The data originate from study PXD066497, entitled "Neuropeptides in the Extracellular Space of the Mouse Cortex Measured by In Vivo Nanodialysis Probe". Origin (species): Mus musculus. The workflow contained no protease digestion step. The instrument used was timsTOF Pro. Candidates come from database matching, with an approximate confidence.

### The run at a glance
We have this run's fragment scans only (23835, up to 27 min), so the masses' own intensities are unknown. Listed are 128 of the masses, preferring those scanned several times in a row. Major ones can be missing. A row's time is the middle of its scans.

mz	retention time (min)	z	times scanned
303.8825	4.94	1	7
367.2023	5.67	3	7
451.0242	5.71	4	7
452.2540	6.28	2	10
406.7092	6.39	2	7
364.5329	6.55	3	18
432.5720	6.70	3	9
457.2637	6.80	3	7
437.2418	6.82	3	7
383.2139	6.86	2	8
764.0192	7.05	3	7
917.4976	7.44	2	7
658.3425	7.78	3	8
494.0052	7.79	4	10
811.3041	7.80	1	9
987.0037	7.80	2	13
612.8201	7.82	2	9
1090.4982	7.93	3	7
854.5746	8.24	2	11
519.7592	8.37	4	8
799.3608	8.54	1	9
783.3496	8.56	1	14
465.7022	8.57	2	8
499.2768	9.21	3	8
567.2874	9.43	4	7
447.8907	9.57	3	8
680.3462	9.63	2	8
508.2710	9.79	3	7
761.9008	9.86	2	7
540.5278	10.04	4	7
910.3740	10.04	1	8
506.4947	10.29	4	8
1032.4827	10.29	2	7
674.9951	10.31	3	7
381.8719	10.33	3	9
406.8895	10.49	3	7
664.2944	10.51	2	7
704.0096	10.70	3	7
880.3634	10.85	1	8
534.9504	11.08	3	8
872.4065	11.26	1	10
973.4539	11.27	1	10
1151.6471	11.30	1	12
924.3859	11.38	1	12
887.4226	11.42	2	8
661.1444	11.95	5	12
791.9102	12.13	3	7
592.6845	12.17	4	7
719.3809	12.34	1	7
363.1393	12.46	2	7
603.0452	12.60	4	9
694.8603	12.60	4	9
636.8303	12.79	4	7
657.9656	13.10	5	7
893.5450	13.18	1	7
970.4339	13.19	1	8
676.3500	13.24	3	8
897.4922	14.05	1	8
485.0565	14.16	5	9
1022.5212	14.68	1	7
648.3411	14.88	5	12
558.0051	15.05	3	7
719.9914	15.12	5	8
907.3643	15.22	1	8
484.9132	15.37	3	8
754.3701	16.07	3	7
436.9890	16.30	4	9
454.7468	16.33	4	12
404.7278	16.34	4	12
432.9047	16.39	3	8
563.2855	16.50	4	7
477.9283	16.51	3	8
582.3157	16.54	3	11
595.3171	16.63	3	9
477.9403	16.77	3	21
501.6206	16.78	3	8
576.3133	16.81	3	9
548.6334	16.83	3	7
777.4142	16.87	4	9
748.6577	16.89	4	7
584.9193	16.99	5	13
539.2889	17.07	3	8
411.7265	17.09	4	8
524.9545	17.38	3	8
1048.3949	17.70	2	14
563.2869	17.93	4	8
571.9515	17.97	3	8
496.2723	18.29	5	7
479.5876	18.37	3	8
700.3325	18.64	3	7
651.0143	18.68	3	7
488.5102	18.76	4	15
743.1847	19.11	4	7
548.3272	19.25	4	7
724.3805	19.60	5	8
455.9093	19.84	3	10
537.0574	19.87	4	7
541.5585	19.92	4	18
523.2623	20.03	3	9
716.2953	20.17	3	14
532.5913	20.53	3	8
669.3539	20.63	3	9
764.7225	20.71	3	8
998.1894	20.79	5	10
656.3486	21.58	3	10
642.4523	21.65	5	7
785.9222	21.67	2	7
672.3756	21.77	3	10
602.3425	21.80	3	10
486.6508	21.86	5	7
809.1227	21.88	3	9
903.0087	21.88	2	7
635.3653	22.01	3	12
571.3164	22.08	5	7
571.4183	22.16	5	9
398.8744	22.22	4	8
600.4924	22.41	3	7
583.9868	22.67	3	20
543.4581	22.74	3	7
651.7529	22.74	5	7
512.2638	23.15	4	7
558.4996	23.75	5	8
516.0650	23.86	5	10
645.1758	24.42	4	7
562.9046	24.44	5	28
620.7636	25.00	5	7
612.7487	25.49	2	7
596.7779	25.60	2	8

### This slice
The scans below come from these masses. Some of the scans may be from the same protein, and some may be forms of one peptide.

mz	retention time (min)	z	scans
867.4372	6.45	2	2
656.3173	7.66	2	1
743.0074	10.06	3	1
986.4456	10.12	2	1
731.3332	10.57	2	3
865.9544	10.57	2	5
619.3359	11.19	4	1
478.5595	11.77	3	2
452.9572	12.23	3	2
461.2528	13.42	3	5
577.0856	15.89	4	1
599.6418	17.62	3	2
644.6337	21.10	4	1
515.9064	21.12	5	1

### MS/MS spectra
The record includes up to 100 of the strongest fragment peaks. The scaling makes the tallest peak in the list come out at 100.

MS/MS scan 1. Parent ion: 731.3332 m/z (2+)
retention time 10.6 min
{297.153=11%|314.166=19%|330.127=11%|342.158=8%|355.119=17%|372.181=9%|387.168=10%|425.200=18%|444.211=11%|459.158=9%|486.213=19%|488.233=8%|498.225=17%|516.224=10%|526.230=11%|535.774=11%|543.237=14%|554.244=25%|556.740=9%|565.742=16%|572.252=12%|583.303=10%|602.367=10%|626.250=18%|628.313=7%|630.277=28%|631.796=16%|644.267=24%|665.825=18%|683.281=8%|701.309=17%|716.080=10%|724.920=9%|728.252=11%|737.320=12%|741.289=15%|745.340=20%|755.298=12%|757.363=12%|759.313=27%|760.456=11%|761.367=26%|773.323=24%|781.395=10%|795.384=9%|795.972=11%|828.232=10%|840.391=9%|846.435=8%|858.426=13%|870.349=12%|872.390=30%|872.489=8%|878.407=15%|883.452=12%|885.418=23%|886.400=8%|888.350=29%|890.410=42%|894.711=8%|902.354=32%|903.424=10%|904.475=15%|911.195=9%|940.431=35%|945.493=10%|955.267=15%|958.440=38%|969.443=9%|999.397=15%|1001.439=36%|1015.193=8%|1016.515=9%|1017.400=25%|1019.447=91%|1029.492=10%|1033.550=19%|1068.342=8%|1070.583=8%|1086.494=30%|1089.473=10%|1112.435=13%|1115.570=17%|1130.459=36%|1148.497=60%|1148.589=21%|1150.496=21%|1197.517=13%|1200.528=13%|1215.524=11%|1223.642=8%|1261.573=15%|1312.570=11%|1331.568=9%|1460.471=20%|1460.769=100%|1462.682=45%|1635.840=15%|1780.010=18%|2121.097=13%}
Ion assignments:
1019.45	y8
1148.50	y9
890.41	y7
958.44	b8
1001.44	y8-H2O
940.43	b8-H2O
1086.49	b9
872.39	y7-H2O
761.37	y6
554.24	b5-H2O
486.21	y4-H2O
314.17	b3
425.20	b4-H2O
701.31	b6
565.74	y9-H2O²⁺
1261.57	y10
1197.52	b10-H2O
572.25	b5
1215.52	b10
1312.57	b11-H2O
372.18	y6-H2O²⁺
683.28	b6-H2O
Peptide: EALEEEKEQEDL
Reliability: confident, 99%

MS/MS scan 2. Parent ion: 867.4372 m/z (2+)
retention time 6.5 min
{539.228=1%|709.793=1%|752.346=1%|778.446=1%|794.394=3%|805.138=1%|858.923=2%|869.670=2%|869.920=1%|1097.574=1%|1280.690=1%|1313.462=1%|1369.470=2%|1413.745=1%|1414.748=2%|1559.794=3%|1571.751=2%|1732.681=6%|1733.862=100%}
Ion assignments:
1733.86	precursor
1559.79	y14
794.39	b15²⁺
858.92	precursor-NH3²⁺
1097.57	y10
Peptide: SSPEHVNRPINGNGKQ
Reliability: tentative, 60%

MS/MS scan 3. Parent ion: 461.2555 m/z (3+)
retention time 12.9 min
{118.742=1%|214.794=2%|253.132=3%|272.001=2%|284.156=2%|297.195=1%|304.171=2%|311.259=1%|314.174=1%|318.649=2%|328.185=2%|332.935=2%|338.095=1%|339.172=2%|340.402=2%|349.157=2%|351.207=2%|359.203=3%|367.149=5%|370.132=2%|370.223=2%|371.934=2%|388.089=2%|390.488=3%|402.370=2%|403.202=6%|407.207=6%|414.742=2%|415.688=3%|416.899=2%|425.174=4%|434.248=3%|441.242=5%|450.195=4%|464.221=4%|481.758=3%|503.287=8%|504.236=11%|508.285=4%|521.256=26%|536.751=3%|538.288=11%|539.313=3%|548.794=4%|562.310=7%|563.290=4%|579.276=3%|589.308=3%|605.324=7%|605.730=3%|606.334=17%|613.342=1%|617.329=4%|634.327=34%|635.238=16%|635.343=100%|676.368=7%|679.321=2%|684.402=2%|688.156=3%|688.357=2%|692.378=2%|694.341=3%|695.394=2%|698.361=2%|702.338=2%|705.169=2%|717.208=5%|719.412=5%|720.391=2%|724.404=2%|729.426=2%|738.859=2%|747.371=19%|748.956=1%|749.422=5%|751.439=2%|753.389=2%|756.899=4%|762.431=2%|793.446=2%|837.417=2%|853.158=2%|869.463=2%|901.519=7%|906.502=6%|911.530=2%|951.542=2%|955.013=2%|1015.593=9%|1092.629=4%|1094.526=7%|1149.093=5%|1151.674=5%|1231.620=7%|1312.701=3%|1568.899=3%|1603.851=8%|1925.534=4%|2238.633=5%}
Ion assignments:
635.34	y6
634.33	b7
521.26	b6
606.33	a7
538.29	y5
1015.59	y10
605.32	y12²⁺
441.24	y4
464.22	b5
617.33	y6-H2O
349.16	b4-H2O
Peptide: ATGHPGIIPPHATL
Reliability: confident, 99%

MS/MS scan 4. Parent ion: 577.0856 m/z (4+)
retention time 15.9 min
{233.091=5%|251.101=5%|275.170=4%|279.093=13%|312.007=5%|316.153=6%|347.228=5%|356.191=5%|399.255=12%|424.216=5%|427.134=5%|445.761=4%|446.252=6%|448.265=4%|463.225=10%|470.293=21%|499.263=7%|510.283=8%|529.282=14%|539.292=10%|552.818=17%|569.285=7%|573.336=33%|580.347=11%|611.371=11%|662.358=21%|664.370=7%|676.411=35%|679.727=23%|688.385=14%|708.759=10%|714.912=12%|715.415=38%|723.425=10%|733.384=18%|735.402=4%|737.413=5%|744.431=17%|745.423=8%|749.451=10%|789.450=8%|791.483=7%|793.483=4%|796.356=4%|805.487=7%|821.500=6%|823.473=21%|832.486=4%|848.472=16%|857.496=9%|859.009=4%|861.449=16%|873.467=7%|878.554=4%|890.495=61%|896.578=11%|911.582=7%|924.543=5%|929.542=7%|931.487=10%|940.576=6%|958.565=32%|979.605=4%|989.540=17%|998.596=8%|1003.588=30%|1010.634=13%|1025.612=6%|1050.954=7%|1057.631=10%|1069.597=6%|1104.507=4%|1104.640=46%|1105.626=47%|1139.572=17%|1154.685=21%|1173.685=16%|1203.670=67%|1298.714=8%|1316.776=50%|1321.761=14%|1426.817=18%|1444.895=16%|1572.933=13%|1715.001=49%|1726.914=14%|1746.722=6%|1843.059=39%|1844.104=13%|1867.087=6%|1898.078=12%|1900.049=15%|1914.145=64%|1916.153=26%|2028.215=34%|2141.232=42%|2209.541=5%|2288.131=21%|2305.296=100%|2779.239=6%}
Ion assignments:
1914.15	y17
890.50	y7
1316.78	y11
1715.00	y15
1104.64	y9
2141.23	b19-H2O
676.41	y18³⁺
1003.59	y8
662.36	b6
1426.82	y12-H2O
733.38	b7
989.54	b9
552.82	y9²⁺
279.09	b2
1572.93	y13
463.23	b4
789.45	y6
873.47	y7-NH3
251.10	a2
445.76	y7²⁺
275.17	y2
Peptide: YDIAKAAKQLVTITTREKKQ
Reliability: confident, 99%

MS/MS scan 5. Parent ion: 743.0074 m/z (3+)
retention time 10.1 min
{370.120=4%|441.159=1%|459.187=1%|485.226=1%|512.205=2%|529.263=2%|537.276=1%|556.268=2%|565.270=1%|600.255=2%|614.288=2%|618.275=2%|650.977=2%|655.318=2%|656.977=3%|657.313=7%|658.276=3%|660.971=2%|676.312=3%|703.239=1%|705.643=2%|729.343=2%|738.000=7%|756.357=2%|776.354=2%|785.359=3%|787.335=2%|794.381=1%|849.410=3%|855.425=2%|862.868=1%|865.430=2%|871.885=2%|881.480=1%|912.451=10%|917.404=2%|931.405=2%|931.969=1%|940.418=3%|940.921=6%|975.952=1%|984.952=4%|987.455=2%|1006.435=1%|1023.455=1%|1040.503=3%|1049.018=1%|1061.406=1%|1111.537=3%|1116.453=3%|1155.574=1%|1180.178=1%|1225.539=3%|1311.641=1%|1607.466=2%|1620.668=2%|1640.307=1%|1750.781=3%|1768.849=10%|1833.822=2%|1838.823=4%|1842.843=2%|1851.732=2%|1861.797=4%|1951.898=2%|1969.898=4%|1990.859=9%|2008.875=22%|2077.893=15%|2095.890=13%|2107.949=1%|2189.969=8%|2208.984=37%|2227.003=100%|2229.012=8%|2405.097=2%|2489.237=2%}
Ion assignments:
2227.00	precursor
2008.88	b18
2077.89	b19-H2O
2095.89	b19
912.45	y8
1768.85	y16
1990.86	b18-H2O
940.92	b17²⁺+i
370.12	b3-H2O
1861.80	b17-H2O
984.95	y18²⁺
940.42	b17²⁺
1040.50	y9
656.98	y18³⁺
1111.54	y10
1116.45	b10
849.41	y15²⁺
785.36	y14²⁺
658.28	b12²⁺
512.21	b5-H2O
855.43	y7
871.89	b16²⁺
756.36	y6
787.34	b7
556.27	y10²⁺
931.41	b17-H2O²⁺
1951.90	y18-NH3
600.26	y5
776.35	y14-H2O²⁺
485.23	y4
441.16	b4-H2O
975.95	y18-H2O²⁺
862.87	b16-H2O²⁺
1311.64	y12
1023.46	y9-NH3
Peptide: EEEAAKEEAEAQGVRDHESL
Reliability: confident, 99%

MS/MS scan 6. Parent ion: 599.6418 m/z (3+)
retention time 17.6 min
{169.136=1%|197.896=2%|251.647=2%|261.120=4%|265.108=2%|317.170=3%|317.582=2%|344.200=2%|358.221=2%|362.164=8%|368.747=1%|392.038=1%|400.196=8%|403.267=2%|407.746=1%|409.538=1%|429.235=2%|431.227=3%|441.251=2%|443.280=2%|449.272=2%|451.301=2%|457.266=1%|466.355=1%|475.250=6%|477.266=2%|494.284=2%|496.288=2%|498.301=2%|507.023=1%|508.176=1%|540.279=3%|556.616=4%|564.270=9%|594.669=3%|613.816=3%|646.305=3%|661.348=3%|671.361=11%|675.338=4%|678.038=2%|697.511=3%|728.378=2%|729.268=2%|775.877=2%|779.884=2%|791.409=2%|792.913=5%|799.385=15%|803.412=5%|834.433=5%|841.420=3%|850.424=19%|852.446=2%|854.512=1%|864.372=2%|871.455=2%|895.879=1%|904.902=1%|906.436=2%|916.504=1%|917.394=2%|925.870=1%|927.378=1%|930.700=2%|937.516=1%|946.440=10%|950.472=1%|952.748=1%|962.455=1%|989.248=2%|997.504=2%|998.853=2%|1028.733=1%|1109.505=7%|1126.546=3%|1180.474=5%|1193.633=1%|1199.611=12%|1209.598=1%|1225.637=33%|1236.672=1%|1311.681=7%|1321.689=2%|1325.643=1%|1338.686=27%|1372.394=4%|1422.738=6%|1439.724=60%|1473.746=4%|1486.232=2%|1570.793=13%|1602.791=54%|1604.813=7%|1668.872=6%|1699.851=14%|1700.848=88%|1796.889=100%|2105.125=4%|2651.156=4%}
Ion assignments:
1796.89	precursor
1439.72	y12
1602.79	y13
1338.69	y11
850.42	y14²⁺
799.39	y7-NH3
1699.85	y14
671.36	b6
946.44	y8-NH3
400.20	y7-NH3²⁺
1109.51	y9-NH3
1422.74	y12-NH3
475.25	internal PYTI
834.43	b7
792.91	y13-H2O²⁺
1126.55	y9
661.35	y11-NH3²⁺
841.42	y14-H2O²⁺
1321.69	y11-NH3
477.27	internal YTIV
Peptide: PPYTIVYFPVRGRCE
Reliability: confident, 99%

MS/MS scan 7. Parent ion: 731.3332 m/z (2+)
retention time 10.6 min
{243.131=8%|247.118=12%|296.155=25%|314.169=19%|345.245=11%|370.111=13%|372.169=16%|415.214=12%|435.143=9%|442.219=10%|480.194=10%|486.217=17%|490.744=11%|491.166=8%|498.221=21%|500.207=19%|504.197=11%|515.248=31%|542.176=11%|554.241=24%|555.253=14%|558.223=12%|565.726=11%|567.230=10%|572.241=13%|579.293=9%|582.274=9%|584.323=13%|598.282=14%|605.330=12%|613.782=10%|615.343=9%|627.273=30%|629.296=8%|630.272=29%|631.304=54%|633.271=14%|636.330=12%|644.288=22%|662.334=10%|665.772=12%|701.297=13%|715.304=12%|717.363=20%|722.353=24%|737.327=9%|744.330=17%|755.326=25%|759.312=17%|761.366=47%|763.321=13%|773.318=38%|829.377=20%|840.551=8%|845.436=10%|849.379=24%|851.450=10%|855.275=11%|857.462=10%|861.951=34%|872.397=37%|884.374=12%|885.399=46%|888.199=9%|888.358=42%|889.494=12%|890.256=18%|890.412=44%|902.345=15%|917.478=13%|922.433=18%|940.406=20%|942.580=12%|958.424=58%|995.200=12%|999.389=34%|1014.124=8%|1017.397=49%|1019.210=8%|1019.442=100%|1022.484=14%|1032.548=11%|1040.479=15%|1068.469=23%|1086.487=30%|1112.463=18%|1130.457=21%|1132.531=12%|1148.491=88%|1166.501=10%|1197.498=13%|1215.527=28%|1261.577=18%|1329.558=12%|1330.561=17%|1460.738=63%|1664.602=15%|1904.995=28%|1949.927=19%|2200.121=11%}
The same precursor as scan 1 and at about the same time. The peaks in common include that scan's b8, b9, b10, y6, y7, y8, y9 and y10.
Ion assignments:
1019.44	y8
1148.49	y9
958.42	b8
631.30	y10²⁺
761.37	y6
890.41	y7
872.40	y7-H2O
515.25	internal EKEQ
1086.49	b9
1215.53	b10
296.16	b3-H2O
554.24	b5-H2O
1068.47	b9-H2O
314.17	b3
1261.58	y10
744.33	y6-NH3
1330.56	b11
486.22	y4-H2O
633.27	y5
701.30	b6
Peptide: EALEEEKEQEDL
Reliability: confident, 99%

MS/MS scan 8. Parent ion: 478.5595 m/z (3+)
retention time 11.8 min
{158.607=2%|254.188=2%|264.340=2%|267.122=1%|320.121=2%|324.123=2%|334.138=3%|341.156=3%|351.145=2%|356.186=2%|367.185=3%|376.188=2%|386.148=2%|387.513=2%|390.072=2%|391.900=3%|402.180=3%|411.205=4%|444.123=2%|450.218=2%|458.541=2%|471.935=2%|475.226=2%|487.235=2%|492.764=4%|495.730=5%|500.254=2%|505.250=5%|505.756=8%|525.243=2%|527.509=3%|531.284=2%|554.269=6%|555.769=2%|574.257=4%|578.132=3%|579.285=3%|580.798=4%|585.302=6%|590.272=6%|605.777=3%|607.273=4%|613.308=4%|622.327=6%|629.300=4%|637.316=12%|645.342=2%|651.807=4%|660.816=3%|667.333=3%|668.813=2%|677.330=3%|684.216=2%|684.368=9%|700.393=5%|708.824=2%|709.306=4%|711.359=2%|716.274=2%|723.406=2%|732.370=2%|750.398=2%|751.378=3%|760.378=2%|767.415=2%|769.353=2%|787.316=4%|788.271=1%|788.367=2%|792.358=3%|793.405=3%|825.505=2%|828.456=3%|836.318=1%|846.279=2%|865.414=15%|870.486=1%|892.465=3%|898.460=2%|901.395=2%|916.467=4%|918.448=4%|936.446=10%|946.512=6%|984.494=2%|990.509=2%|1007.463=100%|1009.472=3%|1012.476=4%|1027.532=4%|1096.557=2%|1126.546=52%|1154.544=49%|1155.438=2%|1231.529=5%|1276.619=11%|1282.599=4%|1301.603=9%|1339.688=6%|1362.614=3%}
Ion assignments: no ion series assigned
Peptide: no peptide assigned

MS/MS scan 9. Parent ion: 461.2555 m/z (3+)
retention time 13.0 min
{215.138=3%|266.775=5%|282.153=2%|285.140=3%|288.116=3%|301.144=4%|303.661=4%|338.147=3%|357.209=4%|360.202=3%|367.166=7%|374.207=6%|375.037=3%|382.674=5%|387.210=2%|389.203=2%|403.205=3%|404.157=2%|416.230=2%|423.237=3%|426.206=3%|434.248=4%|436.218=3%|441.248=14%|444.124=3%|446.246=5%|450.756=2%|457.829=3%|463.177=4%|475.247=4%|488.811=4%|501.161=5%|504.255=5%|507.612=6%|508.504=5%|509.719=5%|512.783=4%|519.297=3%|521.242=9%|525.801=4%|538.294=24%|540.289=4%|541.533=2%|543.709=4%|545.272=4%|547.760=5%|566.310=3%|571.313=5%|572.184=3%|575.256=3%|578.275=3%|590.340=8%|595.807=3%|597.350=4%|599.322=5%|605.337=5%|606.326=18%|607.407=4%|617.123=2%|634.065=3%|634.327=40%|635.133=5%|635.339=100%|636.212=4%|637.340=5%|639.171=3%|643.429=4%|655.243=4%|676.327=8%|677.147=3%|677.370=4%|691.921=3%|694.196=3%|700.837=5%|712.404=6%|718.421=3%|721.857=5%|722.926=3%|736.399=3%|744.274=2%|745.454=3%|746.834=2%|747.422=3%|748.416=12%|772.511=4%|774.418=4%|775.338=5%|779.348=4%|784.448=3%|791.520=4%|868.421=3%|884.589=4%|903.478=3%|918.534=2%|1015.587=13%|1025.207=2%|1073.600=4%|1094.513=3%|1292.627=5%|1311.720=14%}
Same precursor as scan 3 and at about the same time. The peaks in common include scan 3's b7, y4, y5, y6, y10 and y12²⁺.
Ion assignments:
635.34	y6
634.33	b7
538.29	y5
441.25	y4
1015.59	y10
521.24	b6
367.17	b4
374.21	b8²⁺
504.26	internal PPHAT
605.34	y12²⁺
423.24	y4-H2O
215.14	y2-H2O
403.21	internal PPHA
918.53	y9
Peptide: ATGHPGIIPPHATL
Reliability: confident, 99%

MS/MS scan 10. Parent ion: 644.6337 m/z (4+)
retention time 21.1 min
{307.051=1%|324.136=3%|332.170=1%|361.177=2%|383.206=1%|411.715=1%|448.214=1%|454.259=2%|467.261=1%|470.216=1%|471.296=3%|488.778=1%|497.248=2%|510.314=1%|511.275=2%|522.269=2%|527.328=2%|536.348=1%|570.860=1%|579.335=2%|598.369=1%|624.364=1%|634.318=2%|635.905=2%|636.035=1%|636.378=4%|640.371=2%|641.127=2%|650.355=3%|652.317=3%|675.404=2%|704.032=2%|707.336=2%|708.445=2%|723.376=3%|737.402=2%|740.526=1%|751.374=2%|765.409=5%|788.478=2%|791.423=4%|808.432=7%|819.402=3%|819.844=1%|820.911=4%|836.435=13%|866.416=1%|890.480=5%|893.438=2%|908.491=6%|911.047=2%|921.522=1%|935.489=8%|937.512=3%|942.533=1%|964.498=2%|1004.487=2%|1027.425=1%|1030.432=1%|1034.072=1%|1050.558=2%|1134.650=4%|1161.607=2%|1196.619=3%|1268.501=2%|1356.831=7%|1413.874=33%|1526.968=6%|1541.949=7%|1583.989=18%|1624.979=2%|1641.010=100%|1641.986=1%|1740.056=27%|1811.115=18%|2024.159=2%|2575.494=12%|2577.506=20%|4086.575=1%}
Ion assignments:
1641.01	y16
1413.87	y13
1740.06	y17
1583.99	y15
1811.12	y18
836.44	b7
2575.49	precursor
1526.97	y14
765.41	b6
652.32	b5
819.40	b7-NH3
634.32	b5-H2O
708.45	y21³⁺
640.37	precursor-NH3⁴⁺
737.40	a6
675.40	y6
942.53	b18-NH3²⁺
383.21	b6²⁺
Peptide: WHEKALAVGGLGSIIRVLTARKTV
Reliability: fairly confident, 90%

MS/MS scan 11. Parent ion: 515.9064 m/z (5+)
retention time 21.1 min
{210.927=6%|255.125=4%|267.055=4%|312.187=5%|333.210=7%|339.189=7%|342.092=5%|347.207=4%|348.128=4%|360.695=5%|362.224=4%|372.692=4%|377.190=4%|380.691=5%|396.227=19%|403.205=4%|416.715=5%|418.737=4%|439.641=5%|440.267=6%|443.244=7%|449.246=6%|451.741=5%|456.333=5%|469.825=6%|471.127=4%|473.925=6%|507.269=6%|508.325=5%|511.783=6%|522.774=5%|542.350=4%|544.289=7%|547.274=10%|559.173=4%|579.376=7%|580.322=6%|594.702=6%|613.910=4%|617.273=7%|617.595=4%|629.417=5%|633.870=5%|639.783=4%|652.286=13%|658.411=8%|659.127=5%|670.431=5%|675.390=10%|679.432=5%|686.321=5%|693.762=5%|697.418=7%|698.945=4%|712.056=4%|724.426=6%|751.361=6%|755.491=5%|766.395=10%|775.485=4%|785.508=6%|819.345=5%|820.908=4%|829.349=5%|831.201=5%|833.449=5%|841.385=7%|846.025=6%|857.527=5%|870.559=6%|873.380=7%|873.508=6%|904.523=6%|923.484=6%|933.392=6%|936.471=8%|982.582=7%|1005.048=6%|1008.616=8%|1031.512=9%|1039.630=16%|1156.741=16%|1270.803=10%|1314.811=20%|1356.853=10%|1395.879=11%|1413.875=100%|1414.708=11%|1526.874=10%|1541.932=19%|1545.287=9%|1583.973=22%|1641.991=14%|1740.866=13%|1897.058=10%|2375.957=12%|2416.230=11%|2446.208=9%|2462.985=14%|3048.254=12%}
Ion assignments:
1413.88	y13
1583.97	y15
1156.74	y10
1356.85	y12
473.93	b14³⁺
Peptide: WHEKALAVGGLGSIIRVLTARKTV
Reliability: tentative, 60%

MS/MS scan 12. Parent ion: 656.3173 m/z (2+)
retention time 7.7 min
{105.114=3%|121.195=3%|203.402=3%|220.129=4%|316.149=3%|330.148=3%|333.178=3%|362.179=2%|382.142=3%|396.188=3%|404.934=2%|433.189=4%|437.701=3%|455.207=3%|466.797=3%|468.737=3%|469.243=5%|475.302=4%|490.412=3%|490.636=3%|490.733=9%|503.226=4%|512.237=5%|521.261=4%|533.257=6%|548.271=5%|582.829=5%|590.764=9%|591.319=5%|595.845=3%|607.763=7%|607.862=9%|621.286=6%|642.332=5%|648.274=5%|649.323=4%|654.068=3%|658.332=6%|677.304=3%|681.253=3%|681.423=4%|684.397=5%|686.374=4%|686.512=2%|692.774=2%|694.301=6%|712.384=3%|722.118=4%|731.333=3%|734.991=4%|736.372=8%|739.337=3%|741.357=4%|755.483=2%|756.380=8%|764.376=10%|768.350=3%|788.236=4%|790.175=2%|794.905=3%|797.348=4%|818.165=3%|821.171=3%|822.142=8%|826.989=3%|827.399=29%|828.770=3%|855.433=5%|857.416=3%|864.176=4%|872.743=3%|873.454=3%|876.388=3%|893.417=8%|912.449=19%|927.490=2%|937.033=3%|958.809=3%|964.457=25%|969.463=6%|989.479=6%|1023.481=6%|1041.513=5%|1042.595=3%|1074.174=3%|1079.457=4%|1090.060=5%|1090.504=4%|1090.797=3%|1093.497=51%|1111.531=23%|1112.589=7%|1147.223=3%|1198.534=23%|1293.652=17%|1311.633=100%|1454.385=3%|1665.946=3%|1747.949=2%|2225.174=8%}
Compared with scan 5, the neutral mass is about 915.38 Da lighter. The peaks in common include that scan's y7, y8 and y10. Moved by the same mass: that scan's b18 to 1093.50 (b10 here).
Ion assignments:
1093.50	b10
827.40	b8
964.46	b9
1111.53	y10
912.45	y8
590.76	b11²⁺
1023.48	y9-NH3
855.43	y7
512.24	y9-NH3²⁺
739.34	y6-NH3
712.38	b7
Peptide: AEAQGVRDHESL
Reliability: confident, 99%

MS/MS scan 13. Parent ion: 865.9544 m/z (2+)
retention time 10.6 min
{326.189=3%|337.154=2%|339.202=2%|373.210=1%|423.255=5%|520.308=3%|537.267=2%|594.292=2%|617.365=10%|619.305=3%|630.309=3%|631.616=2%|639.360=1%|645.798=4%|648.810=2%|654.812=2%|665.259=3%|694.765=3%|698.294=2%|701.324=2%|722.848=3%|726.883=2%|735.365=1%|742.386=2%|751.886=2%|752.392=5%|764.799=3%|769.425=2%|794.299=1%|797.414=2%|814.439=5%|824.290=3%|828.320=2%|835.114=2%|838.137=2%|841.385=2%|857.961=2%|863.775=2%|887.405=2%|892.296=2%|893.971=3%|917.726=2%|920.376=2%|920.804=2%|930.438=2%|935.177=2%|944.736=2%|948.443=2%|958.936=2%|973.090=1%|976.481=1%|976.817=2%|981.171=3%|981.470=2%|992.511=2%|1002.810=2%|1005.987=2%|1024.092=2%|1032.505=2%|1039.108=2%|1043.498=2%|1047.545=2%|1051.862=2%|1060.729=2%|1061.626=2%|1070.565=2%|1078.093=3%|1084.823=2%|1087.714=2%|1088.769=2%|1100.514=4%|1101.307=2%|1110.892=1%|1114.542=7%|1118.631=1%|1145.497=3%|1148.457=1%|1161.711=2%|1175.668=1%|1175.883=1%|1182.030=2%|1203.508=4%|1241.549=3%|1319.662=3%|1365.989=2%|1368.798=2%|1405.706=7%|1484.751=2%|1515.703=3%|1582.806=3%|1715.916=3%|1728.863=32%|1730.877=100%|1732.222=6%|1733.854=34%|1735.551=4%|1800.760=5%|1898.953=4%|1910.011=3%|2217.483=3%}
Ion assignments:
617.37	y6
1405.71	b13
1114.54	b10
423.26	y4
814.44	b7
752.39	y14²⁺
520.31	y5
1582.81	b15-NH3
1484.75	b14-H2O
751.89	b14²⁺
339.20	b3-NH3
797.41	b7-NH3
Peptide: NLKESNKGNEPPPPPL
Reliability: fairly confident, 90%

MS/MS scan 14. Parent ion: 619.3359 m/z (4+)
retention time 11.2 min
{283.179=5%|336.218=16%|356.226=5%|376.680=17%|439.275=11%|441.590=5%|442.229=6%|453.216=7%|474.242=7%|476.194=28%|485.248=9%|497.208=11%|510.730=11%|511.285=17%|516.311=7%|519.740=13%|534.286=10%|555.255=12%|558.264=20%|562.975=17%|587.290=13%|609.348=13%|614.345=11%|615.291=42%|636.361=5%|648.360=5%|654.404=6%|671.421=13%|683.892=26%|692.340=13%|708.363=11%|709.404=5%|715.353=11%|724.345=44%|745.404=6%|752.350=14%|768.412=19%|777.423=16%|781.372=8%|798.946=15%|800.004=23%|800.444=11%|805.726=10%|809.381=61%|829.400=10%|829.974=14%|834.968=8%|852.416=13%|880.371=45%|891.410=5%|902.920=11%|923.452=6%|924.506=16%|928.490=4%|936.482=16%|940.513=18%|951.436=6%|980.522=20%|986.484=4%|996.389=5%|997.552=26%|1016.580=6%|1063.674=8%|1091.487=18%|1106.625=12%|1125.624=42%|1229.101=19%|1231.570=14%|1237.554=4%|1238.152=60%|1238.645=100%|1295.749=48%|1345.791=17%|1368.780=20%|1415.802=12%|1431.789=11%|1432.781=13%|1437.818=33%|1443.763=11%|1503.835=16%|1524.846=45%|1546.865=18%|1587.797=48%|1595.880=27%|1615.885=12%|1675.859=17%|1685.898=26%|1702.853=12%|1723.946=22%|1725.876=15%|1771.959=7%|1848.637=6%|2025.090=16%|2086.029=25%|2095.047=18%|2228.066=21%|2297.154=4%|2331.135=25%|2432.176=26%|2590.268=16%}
Ion assignments:
1295.75	y12
1524.85	y15
1125.62	y10
1437.82	y14
1595.88	y16
997.55	y9
683.89	y13²⁺
1723.95	y18
980.52	y9-NH3
1091.49	b11-NH3
940.51	y8
336.22	y5²⁺
671.42	y5
510.73	b10-NH3²⁺
654.40	y5-NH3
Peptide: [Acetyl]-MIRNGHGAASAAGLKGPGDQRIVR
Reliability: fairly confident, 90%

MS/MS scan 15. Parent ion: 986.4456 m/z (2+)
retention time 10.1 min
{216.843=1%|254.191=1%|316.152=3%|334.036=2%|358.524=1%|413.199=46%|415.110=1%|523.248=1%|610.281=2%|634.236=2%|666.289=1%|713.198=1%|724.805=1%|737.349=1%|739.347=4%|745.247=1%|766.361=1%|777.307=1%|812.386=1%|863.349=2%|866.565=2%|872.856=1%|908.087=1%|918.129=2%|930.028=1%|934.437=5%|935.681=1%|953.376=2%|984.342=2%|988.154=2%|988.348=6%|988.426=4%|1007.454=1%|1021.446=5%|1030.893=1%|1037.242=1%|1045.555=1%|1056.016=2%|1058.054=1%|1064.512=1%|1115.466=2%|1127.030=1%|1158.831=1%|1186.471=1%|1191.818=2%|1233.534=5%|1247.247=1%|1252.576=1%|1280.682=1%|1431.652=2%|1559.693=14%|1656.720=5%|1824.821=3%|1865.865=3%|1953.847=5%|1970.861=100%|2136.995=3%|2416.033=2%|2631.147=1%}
Ion assignments:
413.20	y4
1559.69	b15
1656.72	b16
1233.53	b12
934.44	b9
1021.45	b10
1824.82	b18
316.15	y3
1431.65	b14
523.25	y5-H2O
Peptide: PAVEEEAHASPDPTQPPAE
Reliability: fairly confident, 90%

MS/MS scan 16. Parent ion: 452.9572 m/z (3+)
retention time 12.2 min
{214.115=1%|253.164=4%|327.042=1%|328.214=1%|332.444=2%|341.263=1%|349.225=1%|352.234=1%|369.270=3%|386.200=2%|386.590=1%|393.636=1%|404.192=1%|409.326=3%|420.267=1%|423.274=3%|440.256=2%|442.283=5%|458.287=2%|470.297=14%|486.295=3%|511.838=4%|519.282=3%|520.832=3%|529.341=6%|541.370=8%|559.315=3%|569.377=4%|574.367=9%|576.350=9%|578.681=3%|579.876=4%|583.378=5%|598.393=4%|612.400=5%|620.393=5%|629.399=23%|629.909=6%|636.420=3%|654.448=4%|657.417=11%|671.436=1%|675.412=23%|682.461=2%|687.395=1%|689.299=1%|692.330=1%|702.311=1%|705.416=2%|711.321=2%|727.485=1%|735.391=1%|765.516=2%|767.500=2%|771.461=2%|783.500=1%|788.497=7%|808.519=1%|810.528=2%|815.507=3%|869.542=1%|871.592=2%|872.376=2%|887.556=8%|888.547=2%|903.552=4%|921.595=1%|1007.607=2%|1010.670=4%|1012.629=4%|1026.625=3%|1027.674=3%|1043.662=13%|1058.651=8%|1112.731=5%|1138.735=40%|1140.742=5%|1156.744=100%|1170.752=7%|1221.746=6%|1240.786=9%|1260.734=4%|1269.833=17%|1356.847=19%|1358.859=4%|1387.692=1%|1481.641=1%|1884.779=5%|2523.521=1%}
Ion assignments:
1156.74	y10
1138.74	b10
675.41	y6
1269.83	y11
470.30	b4
1043.66	y9
574.37	y5
887.56	y8
788.50	y7
620.39	b11²⁺
569.38	b5
1026.63	y9-NH3
486.30	y4-NH3
771.46	y7-NH3
682.46	b6
869.54	y8-H2O
783.50	b7
Peptide: SIIRVLTARKTV
Reliability: confident, 99%

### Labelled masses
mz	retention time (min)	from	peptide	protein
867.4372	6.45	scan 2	SSPEHVNRPINGNGKQ (uncertain)	Gstp1 (or a close relative), if the peptide is right
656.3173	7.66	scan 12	AEAQGVRDHESL	Hdgf
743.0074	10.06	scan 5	EEEAAKEEAEAQGVRDHESL	Hdgf
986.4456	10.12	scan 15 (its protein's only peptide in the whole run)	PAVEEEAHASPDPTQPPAE	Add1 (rests on one peptide)
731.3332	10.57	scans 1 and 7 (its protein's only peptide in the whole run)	EALEEEKEQEDL	Bcan (rests on one peptide)
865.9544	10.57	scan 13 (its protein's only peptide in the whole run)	NLKESNKGNEPPPPPL	Kcmf1 (rests on one peptide)
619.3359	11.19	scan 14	[Acetyl]-MIRNGHGAASAAGLKGPGDQRIVR	Pcyt2
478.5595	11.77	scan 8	unlabelled	-
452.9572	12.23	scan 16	SIIRVLTARKTV	Arpc5l
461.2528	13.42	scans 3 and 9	ATGHPGIIPPHATL	Fkbp1a
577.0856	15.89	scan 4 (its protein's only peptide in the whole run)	YDIAKAAKQLVTITTREKKQ	Git1 (rests on one peptide)
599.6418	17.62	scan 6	PPYTIVYFPVRGRCE	Gstp1
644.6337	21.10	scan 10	WHEKALAVGGLGSIIRVLTARKTV	Arpc5l
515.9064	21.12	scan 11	WHEKALAVGGLGSIIRVLTARKTV (uncertain)	Arpc5l, if the peptide is right

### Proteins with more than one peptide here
- Scans 5 and 12: 2 peptides of Hepatoma-derived growth factor (Hdgf, P51859). These scans cover residues 218-237 of its 237 residues.
- Scans 10 and 16: 2 peptides of Actin-related protein 2/3 complex subunit 5-like protein (Arpc5l, Q9D898). These scans cover residues 130-153 of its 153 residues. Scan 11 may belong here too.